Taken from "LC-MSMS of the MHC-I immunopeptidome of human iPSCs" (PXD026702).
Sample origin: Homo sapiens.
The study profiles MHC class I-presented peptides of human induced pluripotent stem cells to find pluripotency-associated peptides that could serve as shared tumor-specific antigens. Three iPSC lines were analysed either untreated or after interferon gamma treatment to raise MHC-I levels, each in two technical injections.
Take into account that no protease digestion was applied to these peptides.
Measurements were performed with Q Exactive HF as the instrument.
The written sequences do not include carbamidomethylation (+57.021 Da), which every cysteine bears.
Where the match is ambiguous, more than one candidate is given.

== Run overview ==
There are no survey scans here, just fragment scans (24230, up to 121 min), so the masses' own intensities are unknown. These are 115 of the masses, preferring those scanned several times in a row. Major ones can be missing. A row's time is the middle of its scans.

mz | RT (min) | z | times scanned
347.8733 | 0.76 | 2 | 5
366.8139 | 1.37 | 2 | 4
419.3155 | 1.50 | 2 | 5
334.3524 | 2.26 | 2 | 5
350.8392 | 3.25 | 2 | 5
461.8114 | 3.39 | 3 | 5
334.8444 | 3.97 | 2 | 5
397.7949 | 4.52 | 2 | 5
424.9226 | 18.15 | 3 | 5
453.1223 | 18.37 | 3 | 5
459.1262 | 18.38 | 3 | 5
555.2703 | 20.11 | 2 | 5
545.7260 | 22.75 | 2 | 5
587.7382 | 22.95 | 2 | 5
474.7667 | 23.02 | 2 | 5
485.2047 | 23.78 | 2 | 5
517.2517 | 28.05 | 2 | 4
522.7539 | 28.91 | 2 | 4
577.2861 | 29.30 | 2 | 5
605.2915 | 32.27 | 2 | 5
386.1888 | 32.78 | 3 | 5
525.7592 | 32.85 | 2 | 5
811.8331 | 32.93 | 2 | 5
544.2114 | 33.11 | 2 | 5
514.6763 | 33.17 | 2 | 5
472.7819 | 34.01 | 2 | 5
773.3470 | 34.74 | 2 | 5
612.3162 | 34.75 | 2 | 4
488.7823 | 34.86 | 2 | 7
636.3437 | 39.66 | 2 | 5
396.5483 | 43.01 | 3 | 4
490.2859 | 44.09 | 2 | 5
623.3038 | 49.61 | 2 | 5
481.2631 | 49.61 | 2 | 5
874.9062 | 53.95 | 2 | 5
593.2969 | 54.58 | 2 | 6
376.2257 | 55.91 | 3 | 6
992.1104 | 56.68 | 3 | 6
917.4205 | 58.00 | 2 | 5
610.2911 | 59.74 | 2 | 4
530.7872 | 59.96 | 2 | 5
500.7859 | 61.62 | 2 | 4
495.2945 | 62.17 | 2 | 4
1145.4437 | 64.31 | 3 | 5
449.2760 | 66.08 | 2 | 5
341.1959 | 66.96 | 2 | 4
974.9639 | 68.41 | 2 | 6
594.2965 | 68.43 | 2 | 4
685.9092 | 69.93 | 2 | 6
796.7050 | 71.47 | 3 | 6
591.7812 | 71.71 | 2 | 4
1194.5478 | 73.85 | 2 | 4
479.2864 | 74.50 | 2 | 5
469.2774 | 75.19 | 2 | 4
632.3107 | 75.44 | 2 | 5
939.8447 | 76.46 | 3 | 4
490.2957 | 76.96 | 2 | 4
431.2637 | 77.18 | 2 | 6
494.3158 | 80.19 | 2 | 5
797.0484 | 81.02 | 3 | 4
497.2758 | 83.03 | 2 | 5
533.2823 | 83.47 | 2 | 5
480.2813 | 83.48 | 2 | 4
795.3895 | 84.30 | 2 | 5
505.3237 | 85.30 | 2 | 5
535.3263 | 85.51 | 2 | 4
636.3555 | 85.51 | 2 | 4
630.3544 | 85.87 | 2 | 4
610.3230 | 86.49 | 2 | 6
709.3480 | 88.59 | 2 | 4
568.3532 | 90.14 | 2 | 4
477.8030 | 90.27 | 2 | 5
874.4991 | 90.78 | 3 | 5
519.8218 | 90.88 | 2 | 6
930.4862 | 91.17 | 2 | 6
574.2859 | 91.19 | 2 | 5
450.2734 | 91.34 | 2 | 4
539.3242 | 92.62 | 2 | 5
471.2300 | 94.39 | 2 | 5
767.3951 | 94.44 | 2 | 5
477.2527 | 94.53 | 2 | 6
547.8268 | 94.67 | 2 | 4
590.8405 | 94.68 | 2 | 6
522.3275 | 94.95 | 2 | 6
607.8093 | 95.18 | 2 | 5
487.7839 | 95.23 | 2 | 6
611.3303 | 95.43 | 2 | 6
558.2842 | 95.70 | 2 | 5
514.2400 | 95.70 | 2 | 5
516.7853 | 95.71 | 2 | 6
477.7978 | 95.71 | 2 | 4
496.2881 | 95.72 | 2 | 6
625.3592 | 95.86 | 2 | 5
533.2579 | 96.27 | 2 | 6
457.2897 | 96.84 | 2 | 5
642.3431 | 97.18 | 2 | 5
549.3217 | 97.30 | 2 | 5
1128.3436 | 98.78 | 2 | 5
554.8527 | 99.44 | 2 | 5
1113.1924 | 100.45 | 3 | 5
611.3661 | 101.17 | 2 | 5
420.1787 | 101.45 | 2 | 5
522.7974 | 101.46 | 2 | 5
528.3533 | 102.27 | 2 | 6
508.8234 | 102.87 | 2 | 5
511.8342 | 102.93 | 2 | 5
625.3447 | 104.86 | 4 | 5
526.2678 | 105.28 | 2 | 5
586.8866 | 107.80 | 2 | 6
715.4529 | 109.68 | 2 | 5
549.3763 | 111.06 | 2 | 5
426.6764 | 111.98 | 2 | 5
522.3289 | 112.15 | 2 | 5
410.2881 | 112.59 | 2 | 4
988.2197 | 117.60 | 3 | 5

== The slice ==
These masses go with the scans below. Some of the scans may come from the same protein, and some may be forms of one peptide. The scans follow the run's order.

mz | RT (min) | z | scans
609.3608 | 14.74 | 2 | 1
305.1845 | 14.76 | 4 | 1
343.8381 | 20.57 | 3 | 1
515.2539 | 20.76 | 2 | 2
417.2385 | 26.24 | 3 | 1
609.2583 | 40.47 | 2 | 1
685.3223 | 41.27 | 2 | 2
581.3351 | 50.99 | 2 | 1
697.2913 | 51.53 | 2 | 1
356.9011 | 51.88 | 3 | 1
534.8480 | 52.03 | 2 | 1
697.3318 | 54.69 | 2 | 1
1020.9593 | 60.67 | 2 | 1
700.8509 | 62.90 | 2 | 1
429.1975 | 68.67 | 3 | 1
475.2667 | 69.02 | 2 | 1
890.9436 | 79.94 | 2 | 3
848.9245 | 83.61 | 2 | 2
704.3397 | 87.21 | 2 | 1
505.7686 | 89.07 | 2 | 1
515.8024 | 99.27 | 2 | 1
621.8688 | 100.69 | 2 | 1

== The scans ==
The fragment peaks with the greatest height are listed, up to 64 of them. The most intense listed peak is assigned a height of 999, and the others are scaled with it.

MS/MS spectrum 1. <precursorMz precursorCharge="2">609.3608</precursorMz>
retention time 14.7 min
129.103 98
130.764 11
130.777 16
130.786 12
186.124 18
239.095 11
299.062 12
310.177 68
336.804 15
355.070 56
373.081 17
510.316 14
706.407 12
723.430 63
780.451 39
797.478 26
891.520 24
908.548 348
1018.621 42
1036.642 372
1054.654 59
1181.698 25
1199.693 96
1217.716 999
Call: RKFYKGKKY
Conf.: confident
Lower-ranked matches: none found
From: Large ribosomal subunit protein uL29 (RPL35, P42766)
Ions assigned: [(310.177, "y2"), (723.430, "b5"), (780.451, "b6"), (908.548, "b7"), (1036.642, "b8"), (706.407, "b5-17"), (891.520, "b7-17"), (510.316, "b8-17^2+"), (1217.716, "precursor"), (186.124, "int. KG")]

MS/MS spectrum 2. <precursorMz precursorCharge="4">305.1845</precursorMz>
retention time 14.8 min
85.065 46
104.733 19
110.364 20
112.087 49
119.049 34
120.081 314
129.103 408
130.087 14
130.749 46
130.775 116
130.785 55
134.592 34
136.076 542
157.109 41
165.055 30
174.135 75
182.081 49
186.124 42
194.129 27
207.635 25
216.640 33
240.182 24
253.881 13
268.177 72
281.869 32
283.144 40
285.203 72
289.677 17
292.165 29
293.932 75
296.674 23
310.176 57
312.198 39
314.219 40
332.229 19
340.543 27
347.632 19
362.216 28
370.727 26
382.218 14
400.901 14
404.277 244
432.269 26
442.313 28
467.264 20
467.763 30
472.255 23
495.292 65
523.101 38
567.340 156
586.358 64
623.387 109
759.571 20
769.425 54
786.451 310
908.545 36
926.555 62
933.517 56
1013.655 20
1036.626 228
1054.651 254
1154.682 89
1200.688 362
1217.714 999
Call: RKFYKGKKY
Conf.: confident
Lower-ranked matches: none found
From: Large ribosomal subunit protein uL29 (RPL35, P42766)
Ions assigned: [(182.081, "y1"), (310.176, "y2"), (495.292, "y4"), (623.387, "y5"), (312.198, "y5^2+"), (786.451, "y6"), (933.517, "y7"), (467.264, "y7^2+"), (285.203, "b2"), (432.269, "b3"), (216.640, "b3^2+"), (362.216, "b5^2+"), (908.545, "b7"), (292.165, "y2-18"), (769.425, "y6-17"), (268.177, "b2-17"), (134.592, "b2-17^2+"), (207.635, "b3-18^2+"), (382.218, "b6-17^2+"), (404.277, "a3"), (1217.714, "precursor"), (186.124, "int. KG"), (314.219, "int. KGK"), (442.313, "int. KGKK"), (112.087, "immonium R-17"), (120.081, "immonium F"), (136.076, "immonium Y")]

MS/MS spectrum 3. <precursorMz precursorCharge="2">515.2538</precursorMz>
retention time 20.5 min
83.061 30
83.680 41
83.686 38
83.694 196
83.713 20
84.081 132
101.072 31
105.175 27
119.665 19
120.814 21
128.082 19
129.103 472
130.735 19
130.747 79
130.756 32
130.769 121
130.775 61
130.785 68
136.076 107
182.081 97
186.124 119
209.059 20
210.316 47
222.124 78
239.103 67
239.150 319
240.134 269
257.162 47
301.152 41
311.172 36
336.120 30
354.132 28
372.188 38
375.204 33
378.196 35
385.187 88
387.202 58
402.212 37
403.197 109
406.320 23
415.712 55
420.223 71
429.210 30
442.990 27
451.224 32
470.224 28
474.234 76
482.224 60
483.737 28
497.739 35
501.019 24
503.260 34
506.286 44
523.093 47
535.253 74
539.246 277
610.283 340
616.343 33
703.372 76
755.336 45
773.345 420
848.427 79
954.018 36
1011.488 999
Call: QKYAGKDGY
Conf.: confident
Lower-ranked matches: none found
From: Protein S100-A11 (S100A11, P31949)
Ions assigned: [(182.081, "y1"), (239.103, "y2"), (354.132, "y3"), (482.224, "y4"), (539.246, "y5"), (610.283, "y6"), (773.345, "y7"), (451.224, "y8^2+"), (257.162, "b2"), (420.223, "b3"), (848.427, "b8"), (336.120, "y3-18"), (755.336, "y7-18"), (239.150, "b2-18"), (240.134, "b2-17"), (402.212, "b3-18"), (403.197, "b3-17"), (474.234, "b4-17"), (387.202, "b7-18^2+"), (415.712, "b8-18^2+"), (101.072, "a1"), (186.124, "int. GK"), (301.152, "int. GKD"), (372.188, "int. AGKD"), (84.081, "immonium K-17"), (136.076, "immonium Y")]

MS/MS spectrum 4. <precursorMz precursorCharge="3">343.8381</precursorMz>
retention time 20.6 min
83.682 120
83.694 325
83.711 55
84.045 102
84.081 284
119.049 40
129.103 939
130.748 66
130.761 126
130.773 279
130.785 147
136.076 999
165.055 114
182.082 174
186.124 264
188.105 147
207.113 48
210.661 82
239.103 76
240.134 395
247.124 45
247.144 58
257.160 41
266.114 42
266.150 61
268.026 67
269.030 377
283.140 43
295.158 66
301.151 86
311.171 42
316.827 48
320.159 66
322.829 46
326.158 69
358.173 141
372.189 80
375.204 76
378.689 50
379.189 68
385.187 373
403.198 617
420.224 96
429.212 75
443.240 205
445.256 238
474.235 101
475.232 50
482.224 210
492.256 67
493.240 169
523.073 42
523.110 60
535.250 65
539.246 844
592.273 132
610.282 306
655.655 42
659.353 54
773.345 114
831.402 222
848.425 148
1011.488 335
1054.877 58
The same neutral mass as scan 3, at another charge and at about the same time. The peaks in common include scan 3's b3, b8, y1, y2, y4, y5, y6 and y7.
Call: QKYAGKDGY
Conf.: confident
Lower-ranked matches: none found
From: Protein S100-A11 (S100A11, P31949)
Ions assigned: [(182.082, "y1"), (239.103, "y2"), (482.224, "y4"), (539.246, "y5"), (610.282, "y6"), (773.345, "y7"), (301.151, "y8^3+"), (257.160, "b2"), (420.224, "b3"), (848.425, "b8"), (592.273, "y6-18"), (240.134, "b2-17"), (403.198, "b3-17"), (474.235, "b4-17"), (659.353, "b6-17"), (831.402, "b8-17"), (186.124, "int. GK"), (358.173, "int. GKDG"), (372.189, "int. AGKD"), (84.045, "immonium Q-17"), (84.081, "immonium K-17"), (136.076, "immonium Y")]

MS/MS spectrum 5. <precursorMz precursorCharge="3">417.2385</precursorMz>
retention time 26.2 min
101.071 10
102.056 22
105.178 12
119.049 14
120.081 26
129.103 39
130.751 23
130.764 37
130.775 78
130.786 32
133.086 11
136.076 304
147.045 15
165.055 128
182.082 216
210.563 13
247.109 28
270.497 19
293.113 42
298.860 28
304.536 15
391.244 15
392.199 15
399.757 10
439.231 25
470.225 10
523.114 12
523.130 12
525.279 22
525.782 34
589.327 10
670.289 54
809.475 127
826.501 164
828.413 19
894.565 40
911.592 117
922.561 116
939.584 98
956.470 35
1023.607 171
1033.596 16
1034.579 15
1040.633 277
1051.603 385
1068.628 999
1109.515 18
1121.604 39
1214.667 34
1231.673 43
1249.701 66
Call: KKRRQELEY
Conf.: confident
Lower-ranked matches: none found
From: Ubiquitin carboxyl-terminal hydrolase 44 (USP44, Q9H0E7)
Ions assigned: [(182.082, "y1"), (1121.604, "y8"), (129.103, "b2^2+"), (826.501, "b6"), (939.584, "b7"), (1068.628, "b8"), (293.113, "y2-18"), (809.475, "b6-17"), (922.561, "b7-17"), (1051.603, "b8-17"), (911.592, "a7"), (1040.633, "a8"), (1249.701, "precursor"), (101.071, "immonium Q"), (102.056, "immonium E"), (136.076, "immonium Y")]

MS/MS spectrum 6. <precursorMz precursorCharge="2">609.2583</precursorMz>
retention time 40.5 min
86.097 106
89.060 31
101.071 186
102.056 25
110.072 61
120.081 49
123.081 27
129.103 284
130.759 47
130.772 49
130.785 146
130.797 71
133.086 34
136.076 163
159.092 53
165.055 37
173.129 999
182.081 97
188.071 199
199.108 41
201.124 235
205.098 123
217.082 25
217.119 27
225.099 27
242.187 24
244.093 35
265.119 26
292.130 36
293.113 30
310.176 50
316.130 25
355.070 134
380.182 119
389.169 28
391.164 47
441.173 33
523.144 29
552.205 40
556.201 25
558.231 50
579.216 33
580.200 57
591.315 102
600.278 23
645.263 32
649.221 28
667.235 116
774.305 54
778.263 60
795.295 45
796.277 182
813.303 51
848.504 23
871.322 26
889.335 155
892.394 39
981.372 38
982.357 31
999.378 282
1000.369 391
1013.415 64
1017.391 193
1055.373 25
Call: TVQDESHSEW
Conf.: confident
Lower-ranked matches: none found
From: Small ribosomal subunit protein RACK1 (RACK1, P63244)
Ions assigned: [(205.098, "y1"), (558.231, "y4"), (645.263, "y5"), (774.305, "y6"), (889.335, "y7"), (1017.391, "y8"), (201.124, "b2"), (1013.415, "b9"), (316.130, "y2-18"), (871.322, "y7-18"), (999.378, "y8-18"), (1000.369, "y8-17"), (173.129, "a2"), (217.082, "int. ES"), (225.099, "int. SH"), (244.093, "int. QD"), (441.173, "int. ESHS"), (101.071, "immonium Q"), (102.056, "immonium E"), (110.072, "immonium H"), (159.092, "immonium W")]

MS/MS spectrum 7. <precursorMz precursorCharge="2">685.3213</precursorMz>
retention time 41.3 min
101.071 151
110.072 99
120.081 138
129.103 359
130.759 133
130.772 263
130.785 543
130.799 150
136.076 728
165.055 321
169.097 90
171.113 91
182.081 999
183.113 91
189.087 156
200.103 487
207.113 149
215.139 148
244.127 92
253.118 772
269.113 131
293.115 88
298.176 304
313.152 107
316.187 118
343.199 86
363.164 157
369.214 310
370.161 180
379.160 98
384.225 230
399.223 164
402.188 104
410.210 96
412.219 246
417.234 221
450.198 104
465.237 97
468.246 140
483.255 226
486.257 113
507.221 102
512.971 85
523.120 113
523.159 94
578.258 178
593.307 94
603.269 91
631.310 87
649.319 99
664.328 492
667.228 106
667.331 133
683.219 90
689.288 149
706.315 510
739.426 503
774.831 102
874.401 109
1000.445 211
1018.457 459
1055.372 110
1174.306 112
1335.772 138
Call: AQYSQQPASGVAY
Conf.: confident
Lower-ranked matches: none found
From: Zinc finger RNA-binding protein (ZFR, Q96KR1)
Ions assigned: [(182.081, "y1"), (253.118, "y2"), (664.328, "y7"), (200.103, "b2"), (363.164, "b3"), (450.198, "b4"), (578.258, "b5"), (706.315, "b6"), (874.401, "b8"), (1018.457, "b10"), (689.288, "b6-17"), (1000.445, "b10-18"), (244.127, "int. SGV"), (313.152, "int. PASG"), (379.160, "int. QYS"), (412.219, "int. PASGV"), (483.255, "int. PASGVA"), (507.221, "int. QYSQ"), (101.071, "immonium Q"), (136.076, "immonium Y")]

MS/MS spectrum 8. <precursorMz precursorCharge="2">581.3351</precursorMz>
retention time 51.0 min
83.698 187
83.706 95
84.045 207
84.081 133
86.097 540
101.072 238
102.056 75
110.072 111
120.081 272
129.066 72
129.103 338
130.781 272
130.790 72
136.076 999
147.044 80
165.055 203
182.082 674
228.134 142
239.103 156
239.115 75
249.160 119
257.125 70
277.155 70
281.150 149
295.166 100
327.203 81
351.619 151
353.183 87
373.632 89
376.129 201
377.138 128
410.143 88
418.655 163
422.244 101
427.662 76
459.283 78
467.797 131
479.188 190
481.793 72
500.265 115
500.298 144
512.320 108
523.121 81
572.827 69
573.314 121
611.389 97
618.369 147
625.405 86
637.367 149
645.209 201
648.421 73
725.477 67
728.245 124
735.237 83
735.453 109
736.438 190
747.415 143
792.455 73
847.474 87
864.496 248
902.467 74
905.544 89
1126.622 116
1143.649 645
Call: QQIGKVVQVY
Conf.: confident
Lower-ranked matches: none found
From: Ribosomal protein uL24-like (RPL26L1, Q9UNX3) (or a close relative)
Ions assigned: [(182.082, "y1"), (281.150, "y2"), (792.455, "y7"), (905.544, "y8"), (257.125, "b2"), (239.115, "b2-18"), (353.183, "b3-17"), (637.367, "b6-17"), (736.438, "b7-17"), (864.496, "b8-17"), (481.793, "b9-18^2+"), (101.072, "a1"), (572.827, "precursor-17^2+"), (327.203, "int. VVQ"), (84.045, "immonium Q-17"), (84.081, "immonium K-17"), (86.097, "immonium L/I"), (136.076, "immonium Y")]

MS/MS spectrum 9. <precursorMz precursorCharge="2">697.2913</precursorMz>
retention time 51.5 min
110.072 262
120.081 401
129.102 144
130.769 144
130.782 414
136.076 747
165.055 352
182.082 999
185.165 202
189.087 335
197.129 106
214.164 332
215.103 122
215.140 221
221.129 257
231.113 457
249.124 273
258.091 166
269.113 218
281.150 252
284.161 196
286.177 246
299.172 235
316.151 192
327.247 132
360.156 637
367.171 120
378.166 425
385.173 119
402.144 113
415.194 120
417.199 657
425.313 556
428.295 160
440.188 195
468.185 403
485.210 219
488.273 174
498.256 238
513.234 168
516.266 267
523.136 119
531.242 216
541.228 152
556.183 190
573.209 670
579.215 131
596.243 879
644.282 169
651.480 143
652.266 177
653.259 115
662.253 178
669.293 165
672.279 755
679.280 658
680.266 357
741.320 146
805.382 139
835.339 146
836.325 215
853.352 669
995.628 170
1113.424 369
Call: FTEYPCGSGNVY
Conf.: probable
Lower-ranked matches: none found
From: Interferon regulatory factor 2-binding protein 1 (IRF2BP1, Q8IU81)
Ions assigned: [(182.082, "y1"), (281.150, "y2"), (853.352, "y8"), (249.124, "b2"), (378.166, "b3"), (541.228, "b4"), (1113.424, "b10"), (835.339, "y8-18"), (836.325, "y8-17"), (231.113, "b2-18"), (360.156, "b3-18"), (221.129, "a2"), (513.234, "a4"), (402.144, "int. PCGS"), (573.209, "int. PCGSGN"), (120.081, "immonium F"), (136.076, "immonium Y")]

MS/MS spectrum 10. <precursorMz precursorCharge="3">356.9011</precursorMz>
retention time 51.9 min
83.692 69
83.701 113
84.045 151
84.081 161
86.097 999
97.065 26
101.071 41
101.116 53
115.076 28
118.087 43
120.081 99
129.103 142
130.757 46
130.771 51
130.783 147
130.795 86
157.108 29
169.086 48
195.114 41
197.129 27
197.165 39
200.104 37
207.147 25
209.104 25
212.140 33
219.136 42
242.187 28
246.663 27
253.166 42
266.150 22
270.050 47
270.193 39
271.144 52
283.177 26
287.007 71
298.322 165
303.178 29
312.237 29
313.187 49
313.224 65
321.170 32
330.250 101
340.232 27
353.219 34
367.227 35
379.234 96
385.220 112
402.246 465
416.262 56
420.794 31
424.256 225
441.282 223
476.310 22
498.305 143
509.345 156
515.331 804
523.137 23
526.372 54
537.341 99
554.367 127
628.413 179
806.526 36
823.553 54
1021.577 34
Call: KLAQIIRQV
Conf.: confident
Lower-ranked matches: none found
From: Forkhead box protein H1 (FOXH1, O75593)
Ions assigned: [(118.087, "y1"), (402.246, "y3"), (515.331, "y4"), (628.413, "y5"), (242.187, "b2"), (313.224, "b3"), (441.282, "b4"), (554.367, "b5"), (823.553, "b7"), (476.310, "b8^2+"), (385.220, "y3-17"), (498.305, "y4-17"), (424.256, "b4-17"), (212.140, "b4-18^2+"), (537.341, "b5-17"), (806.526, "b7-17"), (526.372, "a5"), (200.104, "int. AQ"), (270.193, "int. IR"), (313.187, "int. LAQ"), (84.045, "immonium Q-17"), (84.081, "immonium K-17"), (86.097, "immonium L/I"), (101.071, "immonium Q")]

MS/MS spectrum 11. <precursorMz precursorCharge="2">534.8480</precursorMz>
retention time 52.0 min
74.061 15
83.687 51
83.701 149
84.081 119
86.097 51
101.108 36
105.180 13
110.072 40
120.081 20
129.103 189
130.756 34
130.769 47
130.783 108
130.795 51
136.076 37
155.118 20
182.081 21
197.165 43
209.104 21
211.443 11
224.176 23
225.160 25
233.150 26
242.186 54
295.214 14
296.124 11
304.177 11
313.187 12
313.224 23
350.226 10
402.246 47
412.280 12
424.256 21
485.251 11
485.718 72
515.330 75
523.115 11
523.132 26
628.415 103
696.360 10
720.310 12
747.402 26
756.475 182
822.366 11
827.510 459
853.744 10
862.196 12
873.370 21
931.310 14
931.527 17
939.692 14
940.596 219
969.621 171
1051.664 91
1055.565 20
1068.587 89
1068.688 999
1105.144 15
The same neutral mass as scan 10, at another charge and at about the same time. The peaks in common include scan 10's b2, b3, y3, y4 and y5.
Call: KLAQIIRQV
Conf.: confident
Lower-ranked matches: none found
From: Forkhead box protein H1 (FOXH1, O75593)
Ions assigned: [(402.246, "y3"), (515.330, "y4"), (628.415, "y5"), (756.475, "y6"), (827.510, "y7"), (940.596, "y8"), (242.186, "b2"), (313.224, "b3"), (412.280, "b7^2+"), (224.176, "b2-18"), (225.160, "b2-17"), (295.214, "b3-18"), (424.256, "b4-17"), (101.108, "a1"), (1068.688, "precursor"), (313.187, "int. LAQ"), (84.081, "immonium K-17"), (86.097, "immonium L/I")]

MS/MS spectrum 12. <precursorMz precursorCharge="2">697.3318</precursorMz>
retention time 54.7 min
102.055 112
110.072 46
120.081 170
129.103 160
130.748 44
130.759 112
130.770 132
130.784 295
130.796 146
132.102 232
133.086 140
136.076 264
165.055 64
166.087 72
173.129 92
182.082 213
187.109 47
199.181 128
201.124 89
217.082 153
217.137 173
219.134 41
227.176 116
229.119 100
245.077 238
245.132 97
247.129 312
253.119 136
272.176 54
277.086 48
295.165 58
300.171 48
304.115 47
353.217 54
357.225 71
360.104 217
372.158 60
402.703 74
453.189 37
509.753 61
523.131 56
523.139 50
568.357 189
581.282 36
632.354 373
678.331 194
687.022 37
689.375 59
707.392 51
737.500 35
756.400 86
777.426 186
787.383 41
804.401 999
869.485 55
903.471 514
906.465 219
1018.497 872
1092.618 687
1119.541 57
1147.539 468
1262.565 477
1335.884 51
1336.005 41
Call: VTRFQGDVDEDL
Conf.: confident
Lower-ranked matches: none found
From: E3 ubiquitin-protein ligase NRDP1 (RNF41, Q9H4P4)
Ions assigned: [(132.102, "y1"), (247.129, "y2"), (201.124, "b2"), (357.225, "b3"), (632.354, "b5"), (689.375, "b6"), (804.401, "b7"), (402.703, "b7^2+"), (903.471, "b8"), (1018.497, "b9"), (509.753, "b9^2+"), (1147.539, "b10"), (1262.565, "b11"), (229.119, "y2-18"), (787.383, "b7-17"), (173.129, "a2"), (1119.541, "a10"), (217.082, "int. DE-28"), (245.077, "int. DE"), (360.104, "int. DED"), (102.055, "immonium E"), (120.081, "immonium F")]

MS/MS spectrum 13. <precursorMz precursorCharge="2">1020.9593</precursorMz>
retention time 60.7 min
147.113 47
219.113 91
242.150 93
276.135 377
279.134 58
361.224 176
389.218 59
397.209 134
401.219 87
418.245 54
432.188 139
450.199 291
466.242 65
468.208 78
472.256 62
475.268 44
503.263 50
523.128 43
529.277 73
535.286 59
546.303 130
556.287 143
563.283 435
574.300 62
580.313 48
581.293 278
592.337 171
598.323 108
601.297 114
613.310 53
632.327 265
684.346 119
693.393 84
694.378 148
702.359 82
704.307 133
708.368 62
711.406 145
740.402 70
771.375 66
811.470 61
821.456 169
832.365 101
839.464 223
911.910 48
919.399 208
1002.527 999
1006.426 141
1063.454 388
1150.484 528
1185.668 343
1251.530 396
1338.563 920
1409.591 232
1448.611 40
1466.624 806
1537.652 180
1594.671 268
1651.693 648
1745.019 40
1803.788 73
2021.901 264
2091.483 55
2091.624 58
Call: no reliable match

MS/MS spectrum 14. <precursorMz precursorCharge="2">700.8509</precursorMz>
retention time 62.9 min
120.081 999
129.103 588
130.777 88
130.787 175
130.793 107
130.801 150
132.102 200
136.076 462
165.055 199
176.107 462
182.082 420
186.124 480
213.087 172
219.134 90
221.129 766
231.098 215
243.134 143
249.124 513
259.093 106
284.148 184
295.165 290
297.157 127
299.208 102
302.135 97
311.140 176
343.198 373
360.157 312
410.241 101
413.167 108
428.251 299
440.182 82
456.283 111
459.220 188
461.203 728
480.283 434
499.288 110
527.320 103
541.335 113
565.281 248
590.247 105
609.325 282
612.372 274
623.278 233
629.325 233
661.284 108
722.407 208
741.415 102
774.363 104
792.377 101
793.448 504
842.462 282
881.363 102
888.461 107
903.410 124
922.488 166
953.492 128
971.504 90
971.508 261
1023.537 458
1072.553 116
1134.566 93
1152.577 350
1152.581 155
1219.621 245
Call: FTETEALEGKIY
Conf.: confident
Lower-ranked matches: none found
From: Ubiquitin carboxyl-terminal hydrolase 44 (USP44, Q9H0E7)
Ions assigned: [(182.082, "y1"), (295.165, "y2"), (480.283, "y4"), (609.325, "y5"), (722.407, "y6"), (793.448, "y7"), (922.488, "y8"), (1023.537, "y9"), (1152.577, "y10"), (249.124, "b2"), (792.377, "b7"), (1219.621, "b11"), (1134.566, "y10-18"), (360.157, "b3-18"), (461.203, "b4-18"), (590.247, "b5-18"), (661.284, "b6-18"), (774.363, "b7-18"), (903.410, "b8-18"), (221.129, "a2"), (186.124, "int. GK"), (213.087, "int. TE-18"), (231.098, "int. TE"), (243.134, "int. LE"), (299.208, "int. GKI"), (302.135, "int. TEA"), (428.251, "int. LEGK"), (120.081, "immonium F"), (136.076, "immonium Y")]

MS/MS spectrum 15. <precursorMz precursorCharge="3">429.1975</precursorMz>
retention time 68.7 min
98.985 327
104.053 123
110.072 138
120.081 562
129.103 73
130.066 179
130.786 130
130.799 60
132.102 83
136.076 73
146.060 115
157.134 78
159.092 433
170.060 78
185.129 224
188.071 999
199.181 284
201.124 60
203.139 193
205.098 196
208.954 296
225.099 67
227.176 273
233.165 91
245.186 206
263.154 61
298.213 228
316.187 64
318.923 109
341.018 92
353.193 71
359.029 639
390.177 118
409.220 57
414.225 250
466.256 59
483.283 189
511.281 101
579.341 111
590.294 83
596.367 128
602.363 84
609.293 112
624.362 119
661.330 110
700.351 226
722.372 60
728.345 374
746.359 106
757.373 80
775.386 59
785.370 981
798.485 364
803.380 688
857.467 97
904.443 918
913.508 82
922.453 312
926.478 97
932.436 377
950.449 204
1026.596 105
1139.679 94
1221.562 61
Call: EALHASHGFMW
Conf.: confident
Lower-ranked matches: none found
From: NADH dehydrogenase [ubiquinone] 1 alpha subcomplex subunit 13 (NDUFA13, Q9P0J0)
Ions assigned: [(205.098, "y1"), (746.359, "b7"), (803.380, "b8"), (950.449, "b9"), (728.345, "b7-18"), (785.370, "b8-18"), (932.436, "b9-18"), (775.386, "a8"), (922.453, "a9"), (409.220, "int. LHAS"), (104.053, "immonium M"), (110.072, "immonium H"), (120.081, "immonium F"), (159.092, "immonium W")]

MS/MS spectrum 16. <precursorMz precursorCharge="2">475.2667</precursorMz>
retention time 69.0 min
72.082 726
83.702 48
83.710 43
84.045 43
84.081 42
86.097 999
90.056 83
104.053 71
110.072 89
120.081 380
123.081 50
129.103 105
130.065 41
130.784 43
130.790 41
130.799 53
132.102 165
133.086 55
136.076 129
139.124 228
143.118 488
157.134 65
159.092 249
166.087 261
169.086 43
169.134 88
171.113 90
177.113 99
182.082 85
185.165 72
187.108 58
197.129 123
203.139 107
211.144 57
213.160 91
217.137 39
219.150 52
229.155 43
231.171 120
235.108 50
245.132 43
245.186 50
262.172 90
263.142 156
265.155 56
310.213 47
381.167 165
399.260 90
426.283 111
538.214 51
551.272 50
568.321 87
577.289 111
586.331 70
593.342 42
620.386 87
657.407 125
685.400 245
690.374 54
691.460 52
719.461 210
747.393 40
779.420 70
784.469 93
Call: GLWGHPVLA
Conf.: probable
Lower-ranked matches: none found
From: DENN domain-containing protein 4C (DENND4C, Q5VZ89)
Ions assigned: [(90.056, "y1"), (203.139, "y2"), (399.260, "y4"), (593.342, "y6"), (779.420, "y7"), (171.113, "b2"), (551.272, "b5"), (747.393, "b7"), (143.118, "a2"), (310.213, "int. PVL"), (381.167, "int. WGH"), (72.082, "immonium V"), (86.097, "immonium L/I"), (110.072, "immonium H"), (159.092, "immonium W")]

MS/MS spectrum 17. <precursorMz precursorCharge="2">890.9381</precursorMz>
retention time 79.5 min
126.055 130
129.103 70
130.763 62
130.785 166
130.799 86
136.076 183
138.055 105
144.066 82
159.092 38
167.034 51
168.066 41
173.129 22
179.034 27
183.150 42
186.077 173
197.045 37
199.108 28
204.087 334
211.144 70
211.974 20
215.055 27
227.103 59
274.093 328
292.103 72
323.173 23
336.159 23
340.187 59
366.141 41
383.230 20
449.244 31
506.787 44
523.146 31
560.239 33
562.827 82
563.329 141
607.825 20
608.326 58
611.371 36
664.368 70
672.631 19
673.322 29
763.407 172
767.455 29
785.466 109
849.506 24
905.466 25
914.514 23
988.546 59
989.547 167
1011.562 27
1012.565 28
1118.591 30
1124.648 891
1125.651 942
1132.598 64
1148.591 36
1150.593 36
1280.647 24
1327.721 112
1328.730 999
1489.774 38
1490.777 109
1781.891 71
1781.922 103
Call: no peptide assigned

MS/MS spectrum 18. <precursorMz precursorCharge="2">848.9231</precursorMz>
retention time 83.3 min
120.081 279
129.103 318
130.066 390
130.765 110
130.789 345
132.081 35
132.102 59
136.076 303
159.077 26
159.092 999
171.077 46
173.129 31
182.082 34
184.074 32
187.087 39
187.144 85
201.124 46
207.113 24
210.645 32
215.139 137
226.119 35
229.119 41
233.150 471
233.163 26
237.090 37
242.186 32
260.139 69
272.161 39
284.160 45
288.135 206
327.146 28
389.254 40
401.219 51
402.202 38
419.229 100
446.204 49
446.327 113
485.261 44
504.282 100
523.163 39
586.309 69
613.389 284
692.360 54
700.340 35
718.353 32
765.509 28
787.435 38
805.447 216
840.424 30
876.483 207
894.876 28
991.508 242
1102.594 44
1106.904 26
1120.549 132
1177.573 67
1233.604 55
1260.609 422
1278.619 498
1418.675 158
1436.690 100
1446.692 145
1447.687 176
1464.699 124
Call: KLFDSTIADEGTWTL
Conf.: confident
Lower-ranked matches: none found
From: NudC domain-containing protein 2 (NUDCD2, Q8WVJ2)
Ions assigned: [(132.102, "y1"), (233.150, "y2"), (419.229, "y3"), (242.186, "b2"), (389.254, "b3"), (504.282, "b4"), (692.360, "b6"), (805.447, "b7"), (876.483, "b8"), (991.508, "b9"), (1120.549, "b10"), (1177.573, "b11"), (1278.619, "b12"), (1464.699, "b13"), (215.139, "y2-18"), (401.219, "y3-18"), (787.435, "b7-18"), (1260.609, "b12-18"), (1446.692, "b13-18"), (1447.687, "b13-17"), (159.077, "int. GT"), (260.139, "int. TW-28"), (288.135, "int. TW"), (446.204, "int. GTWT"), (120.081, "immonium F"), (159.092, "immonium W")]

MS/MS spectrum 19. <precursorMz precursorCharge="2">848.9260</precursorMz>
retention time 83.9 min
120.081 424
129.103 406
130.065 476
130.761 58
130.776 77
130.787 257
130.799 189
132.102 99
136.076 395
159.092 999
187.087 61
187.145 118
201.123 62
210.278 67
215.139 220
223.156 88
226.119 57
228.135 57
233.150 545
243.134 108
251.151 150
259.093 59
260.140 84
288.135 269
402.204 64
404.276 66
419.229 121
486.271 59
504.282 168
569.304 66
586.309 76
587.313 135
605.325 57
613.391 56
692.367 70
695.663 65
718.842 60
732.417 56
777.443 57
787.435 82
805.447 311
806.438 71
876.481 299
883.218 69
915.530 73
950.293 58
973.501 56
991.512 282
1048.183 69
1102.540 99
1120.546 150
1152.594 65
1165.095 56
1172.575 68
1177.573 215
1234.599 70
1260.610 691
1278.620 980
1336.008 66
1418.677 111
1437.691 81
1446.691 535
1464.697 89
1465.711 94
The same precursor as scan 18. Shared peaks include scan 18's b9, b10, b11, b12, b13, y1, y2 and y3.
Call: KLFDSTIADEGTWTL
Conf.: confident
Lower-ranked matches: none found
From: NudC domain-containing protein 2 (NUDCD2, Q8WVJ2)
Ions assigned: [(132.102, "y1"), (233.150, "y2"), (419.229, "y3"), (504.282, "b4"), (692.367, "b6"), (805.447, "b7"), (876.481, "b8"), (991.512, "b9"), (1120.546, "b10"), (1177.573, "b11"), (1278.620, "b12"), (1464.697, "b13"), (215.139, "y2-18"), (486.271, "b4-18"), (787.435, "b7-18"), (973.501, "b9-18"), (1102.540, "b10-18"), (1260.610, "b12-18"), (1446.691, "b13-18"), (260.140, "int. TW-28"), (288.135, "int. TW"), (120.081, "immonium F"), (159.092, "immonium W"), (1465.711, "b13 isotope")]

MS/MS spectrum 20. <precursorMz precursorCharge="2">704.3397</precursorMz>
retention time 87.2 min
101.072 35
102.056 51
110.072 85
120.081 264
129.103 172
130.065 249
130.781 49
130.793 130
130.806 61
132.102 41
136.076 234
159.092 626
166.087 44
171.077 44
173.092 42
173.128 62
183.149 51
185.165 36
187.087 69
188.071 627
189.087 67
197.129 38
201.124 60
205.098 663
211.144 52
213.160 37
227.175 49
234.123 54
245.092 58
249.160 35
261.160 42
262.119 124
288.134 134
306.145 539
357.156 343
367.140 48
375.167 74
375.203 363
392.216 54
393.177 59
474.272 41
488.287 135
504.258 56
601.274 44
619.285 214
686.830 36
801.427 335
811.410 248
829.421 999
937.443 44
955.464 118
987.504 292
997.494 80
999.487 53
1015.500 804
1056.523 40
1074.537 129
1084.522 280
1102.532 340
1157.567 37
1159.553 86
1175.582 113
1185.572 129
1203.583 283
Call: EAFRDPIWSTW
Conf.: confident
Lower-ranked matches: none found
From: Myogenesis-regulating glycosidase (MYORG, Q6NSJ0)
Ions assigned: [(205.098, "y1"), (306.145, "y2"), (393.177, "y3"), (504.258, "b4"), (619.285, "b5"), (829.421, "b7"), (1015.500, "b8"), (1102.532, "b9"), (1203.583, "b10"), (187.087, "y1-18"), (288.134, "y2-18"), (375.167, "y3-18"), (601.274, "b5-18"), (811.410, "b7-18"), (997.494, "b8-18"), (1084.522, "b9-18"), (1185.572, "b10-18"), (102.056, "a1"), (173.092, "a2"), (801.427, "a7"), (987.504, "a8"), (1074.537, "a9"), (1175.582, "a10"), (171.077, "int. ST-18"), (183.149, "int. PI-28"), (189.087, "int. ST"), (211.144, "int. PI"), (120.081, "immonium F"), (159.092, "immonium W")]

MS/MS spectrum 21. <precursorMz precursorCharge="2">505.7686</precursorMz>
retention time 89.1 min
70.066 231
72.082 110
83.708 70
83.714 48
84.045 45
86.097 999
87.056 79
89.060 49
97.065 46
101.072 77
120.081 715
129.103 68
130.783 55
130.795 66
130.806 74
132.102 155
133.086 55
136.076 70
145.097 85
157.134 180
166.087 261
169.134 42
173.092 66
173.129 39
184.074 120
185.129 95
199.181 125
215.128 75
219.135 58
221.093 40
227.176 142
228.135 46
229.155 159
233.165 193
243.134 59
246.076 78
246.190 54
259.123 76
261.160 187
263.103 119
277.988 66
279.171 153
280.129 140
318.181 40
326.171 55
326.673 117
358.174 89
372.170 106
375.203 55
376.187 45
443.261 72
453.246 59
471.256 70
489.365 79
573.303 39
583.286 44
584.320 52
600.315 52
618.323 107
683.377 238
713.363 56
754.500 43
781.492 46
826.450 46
Call: TAQGIFLNF
Conf.: confident
Lower-ranked matches: none found
From: Glycine--tRNA ligase (GARS1, P41250)
Ions assigned: [(166.087, "y1"), (280.129, "y2"), (173.092, "b2"), (358.174, "b4"), (471.256, "b5"), (618.323, "b6"), (263.103, "y2-17"), (375.203, "y3-18"), (376.187, "y3-17"), (453.246, "b5-18"), (600.315, "b6-18"), (145.097, "a2"), (443.261, "a5"), (318.181, "int. GIF"), (84.045, "immonium Q-17"), (86.097, "immonium L/I"), (87.056, "immonium N"), (101.072, "immonium Q"), (120.081, "immonium F")]

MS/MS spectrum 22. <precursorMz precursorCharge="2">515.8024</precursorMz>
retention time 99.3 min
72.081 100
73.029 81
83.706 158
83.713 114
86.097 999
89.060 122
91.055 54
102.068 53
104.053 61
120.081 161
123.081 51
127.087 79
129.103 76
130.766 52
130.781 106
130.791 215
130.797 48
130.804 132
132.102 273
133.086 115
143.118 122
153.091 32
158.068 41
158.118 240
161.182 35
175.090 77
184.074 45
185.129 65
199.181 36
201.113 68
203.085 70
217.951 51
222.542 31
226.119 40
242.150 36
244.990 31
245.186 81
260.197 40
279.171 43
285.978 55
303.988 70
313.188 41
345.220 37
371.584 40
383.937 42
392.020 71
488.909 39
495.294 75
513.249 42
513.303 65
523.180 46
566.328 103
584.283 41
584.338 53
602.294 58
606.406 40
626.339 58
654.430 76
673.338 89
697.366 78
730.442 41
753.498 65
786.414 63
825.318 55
Call: LAQLSCLIL
Conf.: probable
Lower-ranked matches: none found
From: Ferroportin (SLC40A1, Q9NP59)
Ions assigned: [(132.102, "y1"), (245.186, "y2"), (185.129, "b2"), (313.188, "b3"), (513.303, "b5"), (673.338, "b6"), (786.414, "b7"), (495.294, "b5-18"), (86.097, "immonium L/I")]

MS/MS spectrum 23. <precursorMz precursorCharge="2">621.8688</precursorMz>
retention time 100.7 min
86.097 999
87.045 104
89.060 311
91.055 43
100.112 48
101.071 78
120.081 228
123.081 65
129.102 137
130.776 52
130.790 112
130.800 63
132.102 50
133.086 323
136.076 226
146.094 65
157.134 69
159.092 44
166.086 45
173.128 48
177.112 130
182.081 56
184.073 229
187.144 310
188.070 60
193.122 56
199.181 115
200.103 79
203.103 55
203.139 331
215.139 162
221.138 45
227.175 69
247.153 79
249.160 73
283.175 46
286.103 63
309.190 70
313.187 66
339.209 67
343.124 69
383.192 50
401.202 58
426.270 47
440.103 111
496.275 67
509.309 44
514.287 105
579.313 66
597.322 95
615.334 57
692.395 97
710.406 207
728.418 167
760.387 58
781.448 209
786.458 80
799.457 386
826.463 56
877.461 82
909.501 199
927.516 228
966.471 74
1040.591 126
Call: TLADLTLAQLLA
Conf.: confident
Lower-ranked matches: none found
From: Kelch repeat and BTB domain-containing protein 6 (KBTBD6, Q86V97) (or a close relative)
Ions assigned: [(203.139, "y2"), (215.139, "b2"), (401.202, "b4"), (514.287, "b5"), (615.334, "b6"), (728.418, "b7"), (799.457, "b8"), (927.516, "b9"), (1040.591, "b10"), (426.270, "y4-18"), (383.192, "b4-18"), (496.275, "b5-18"), (597.322, "b6-18"), (710.406, "b7-18"), (781.448, "b8-18"), (909.501, "b9-18"), (187.144, "a2"), (199.181, "int. LL-28"), (200.103, "int. AQ"), (227.175, "int. LL"), (313.187, "int. LAQ"), (86.097, "immonium L/I"), (101.071, "immonium Q")]

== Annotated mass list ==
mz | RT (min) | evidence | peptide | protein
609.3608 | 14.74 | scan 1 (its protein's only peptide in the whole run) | RKFYKGKKY | RPL35 (rests on one peptide)
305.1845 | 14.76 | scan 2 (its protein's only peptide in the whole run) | RKFYKGKKY | RPL35 (rests on one peptide)
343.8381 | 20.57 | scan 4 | QKYAGKDGY | S100A11
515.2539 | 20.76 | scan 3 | QKYAGKDGY | S100A11
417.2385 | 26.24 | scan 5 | KKRRQELEY | USP44
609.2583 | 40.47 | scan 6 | TVQDESHSEW | RACK1
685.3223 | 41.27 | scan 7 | AQYSQQPASGVAY | ZFR
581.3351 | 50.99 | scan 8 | QQIGKVVQVY | RPL26L1 (or a close relative)
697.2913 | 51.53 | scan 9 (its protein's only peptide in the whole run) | FTEYPCGSGNVY | IRF2BP1 (rests on one peptide)
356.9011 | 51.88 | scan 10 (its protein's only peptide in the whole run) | KLAQIIRQV | FOXH1 (rests on one peptide)
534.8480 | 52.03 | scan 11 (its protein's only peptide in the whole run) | KLAQIIRQV | FOXH1 (rests on one peptide)
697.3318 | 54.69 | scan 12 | VTRFQGDVDEDL | RNF41
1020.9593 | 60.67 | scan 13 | unassigned | -
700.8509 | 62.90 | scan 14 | FTETEALEGKIY | USP44
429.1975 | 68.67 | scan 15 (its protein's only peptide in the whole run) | EALHASHGFMW | NDUFA13 (rests on one peptide)
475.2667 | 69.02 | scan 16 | GLWGHPVLA | DENND4C
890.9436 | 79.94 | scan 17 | unassigned | -
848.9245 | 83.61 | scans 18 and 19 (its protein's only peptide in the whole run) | KLFDSTIADEGTWTL | NUDCD2 (rests on one peptide)
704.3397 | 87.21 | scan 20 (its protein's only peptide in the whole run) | EAFRDPIWSTW | MYORG (rests on one peptide)
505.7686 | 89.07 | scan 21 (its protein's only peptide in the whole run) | TAQGIFLNF | GARS1 (rests on one peptide)
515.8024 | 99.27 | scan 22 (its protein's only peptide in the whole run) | LAQLSCLIL | SLC40A1 (rests on one peptide)
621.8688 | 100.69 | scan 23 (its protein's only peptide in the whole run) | TLADLTLAQLLA | KBTBD6 (or a close relative) (rests on one peptide)

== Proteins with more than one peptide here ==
- Scans 5 and 14: 2 peptides of Ubiquitin carboxyl-terminal hydrolase 44 (USP44, Q9H0E7). These scans cover residues 191-199 and 524-535 of its 712 residues.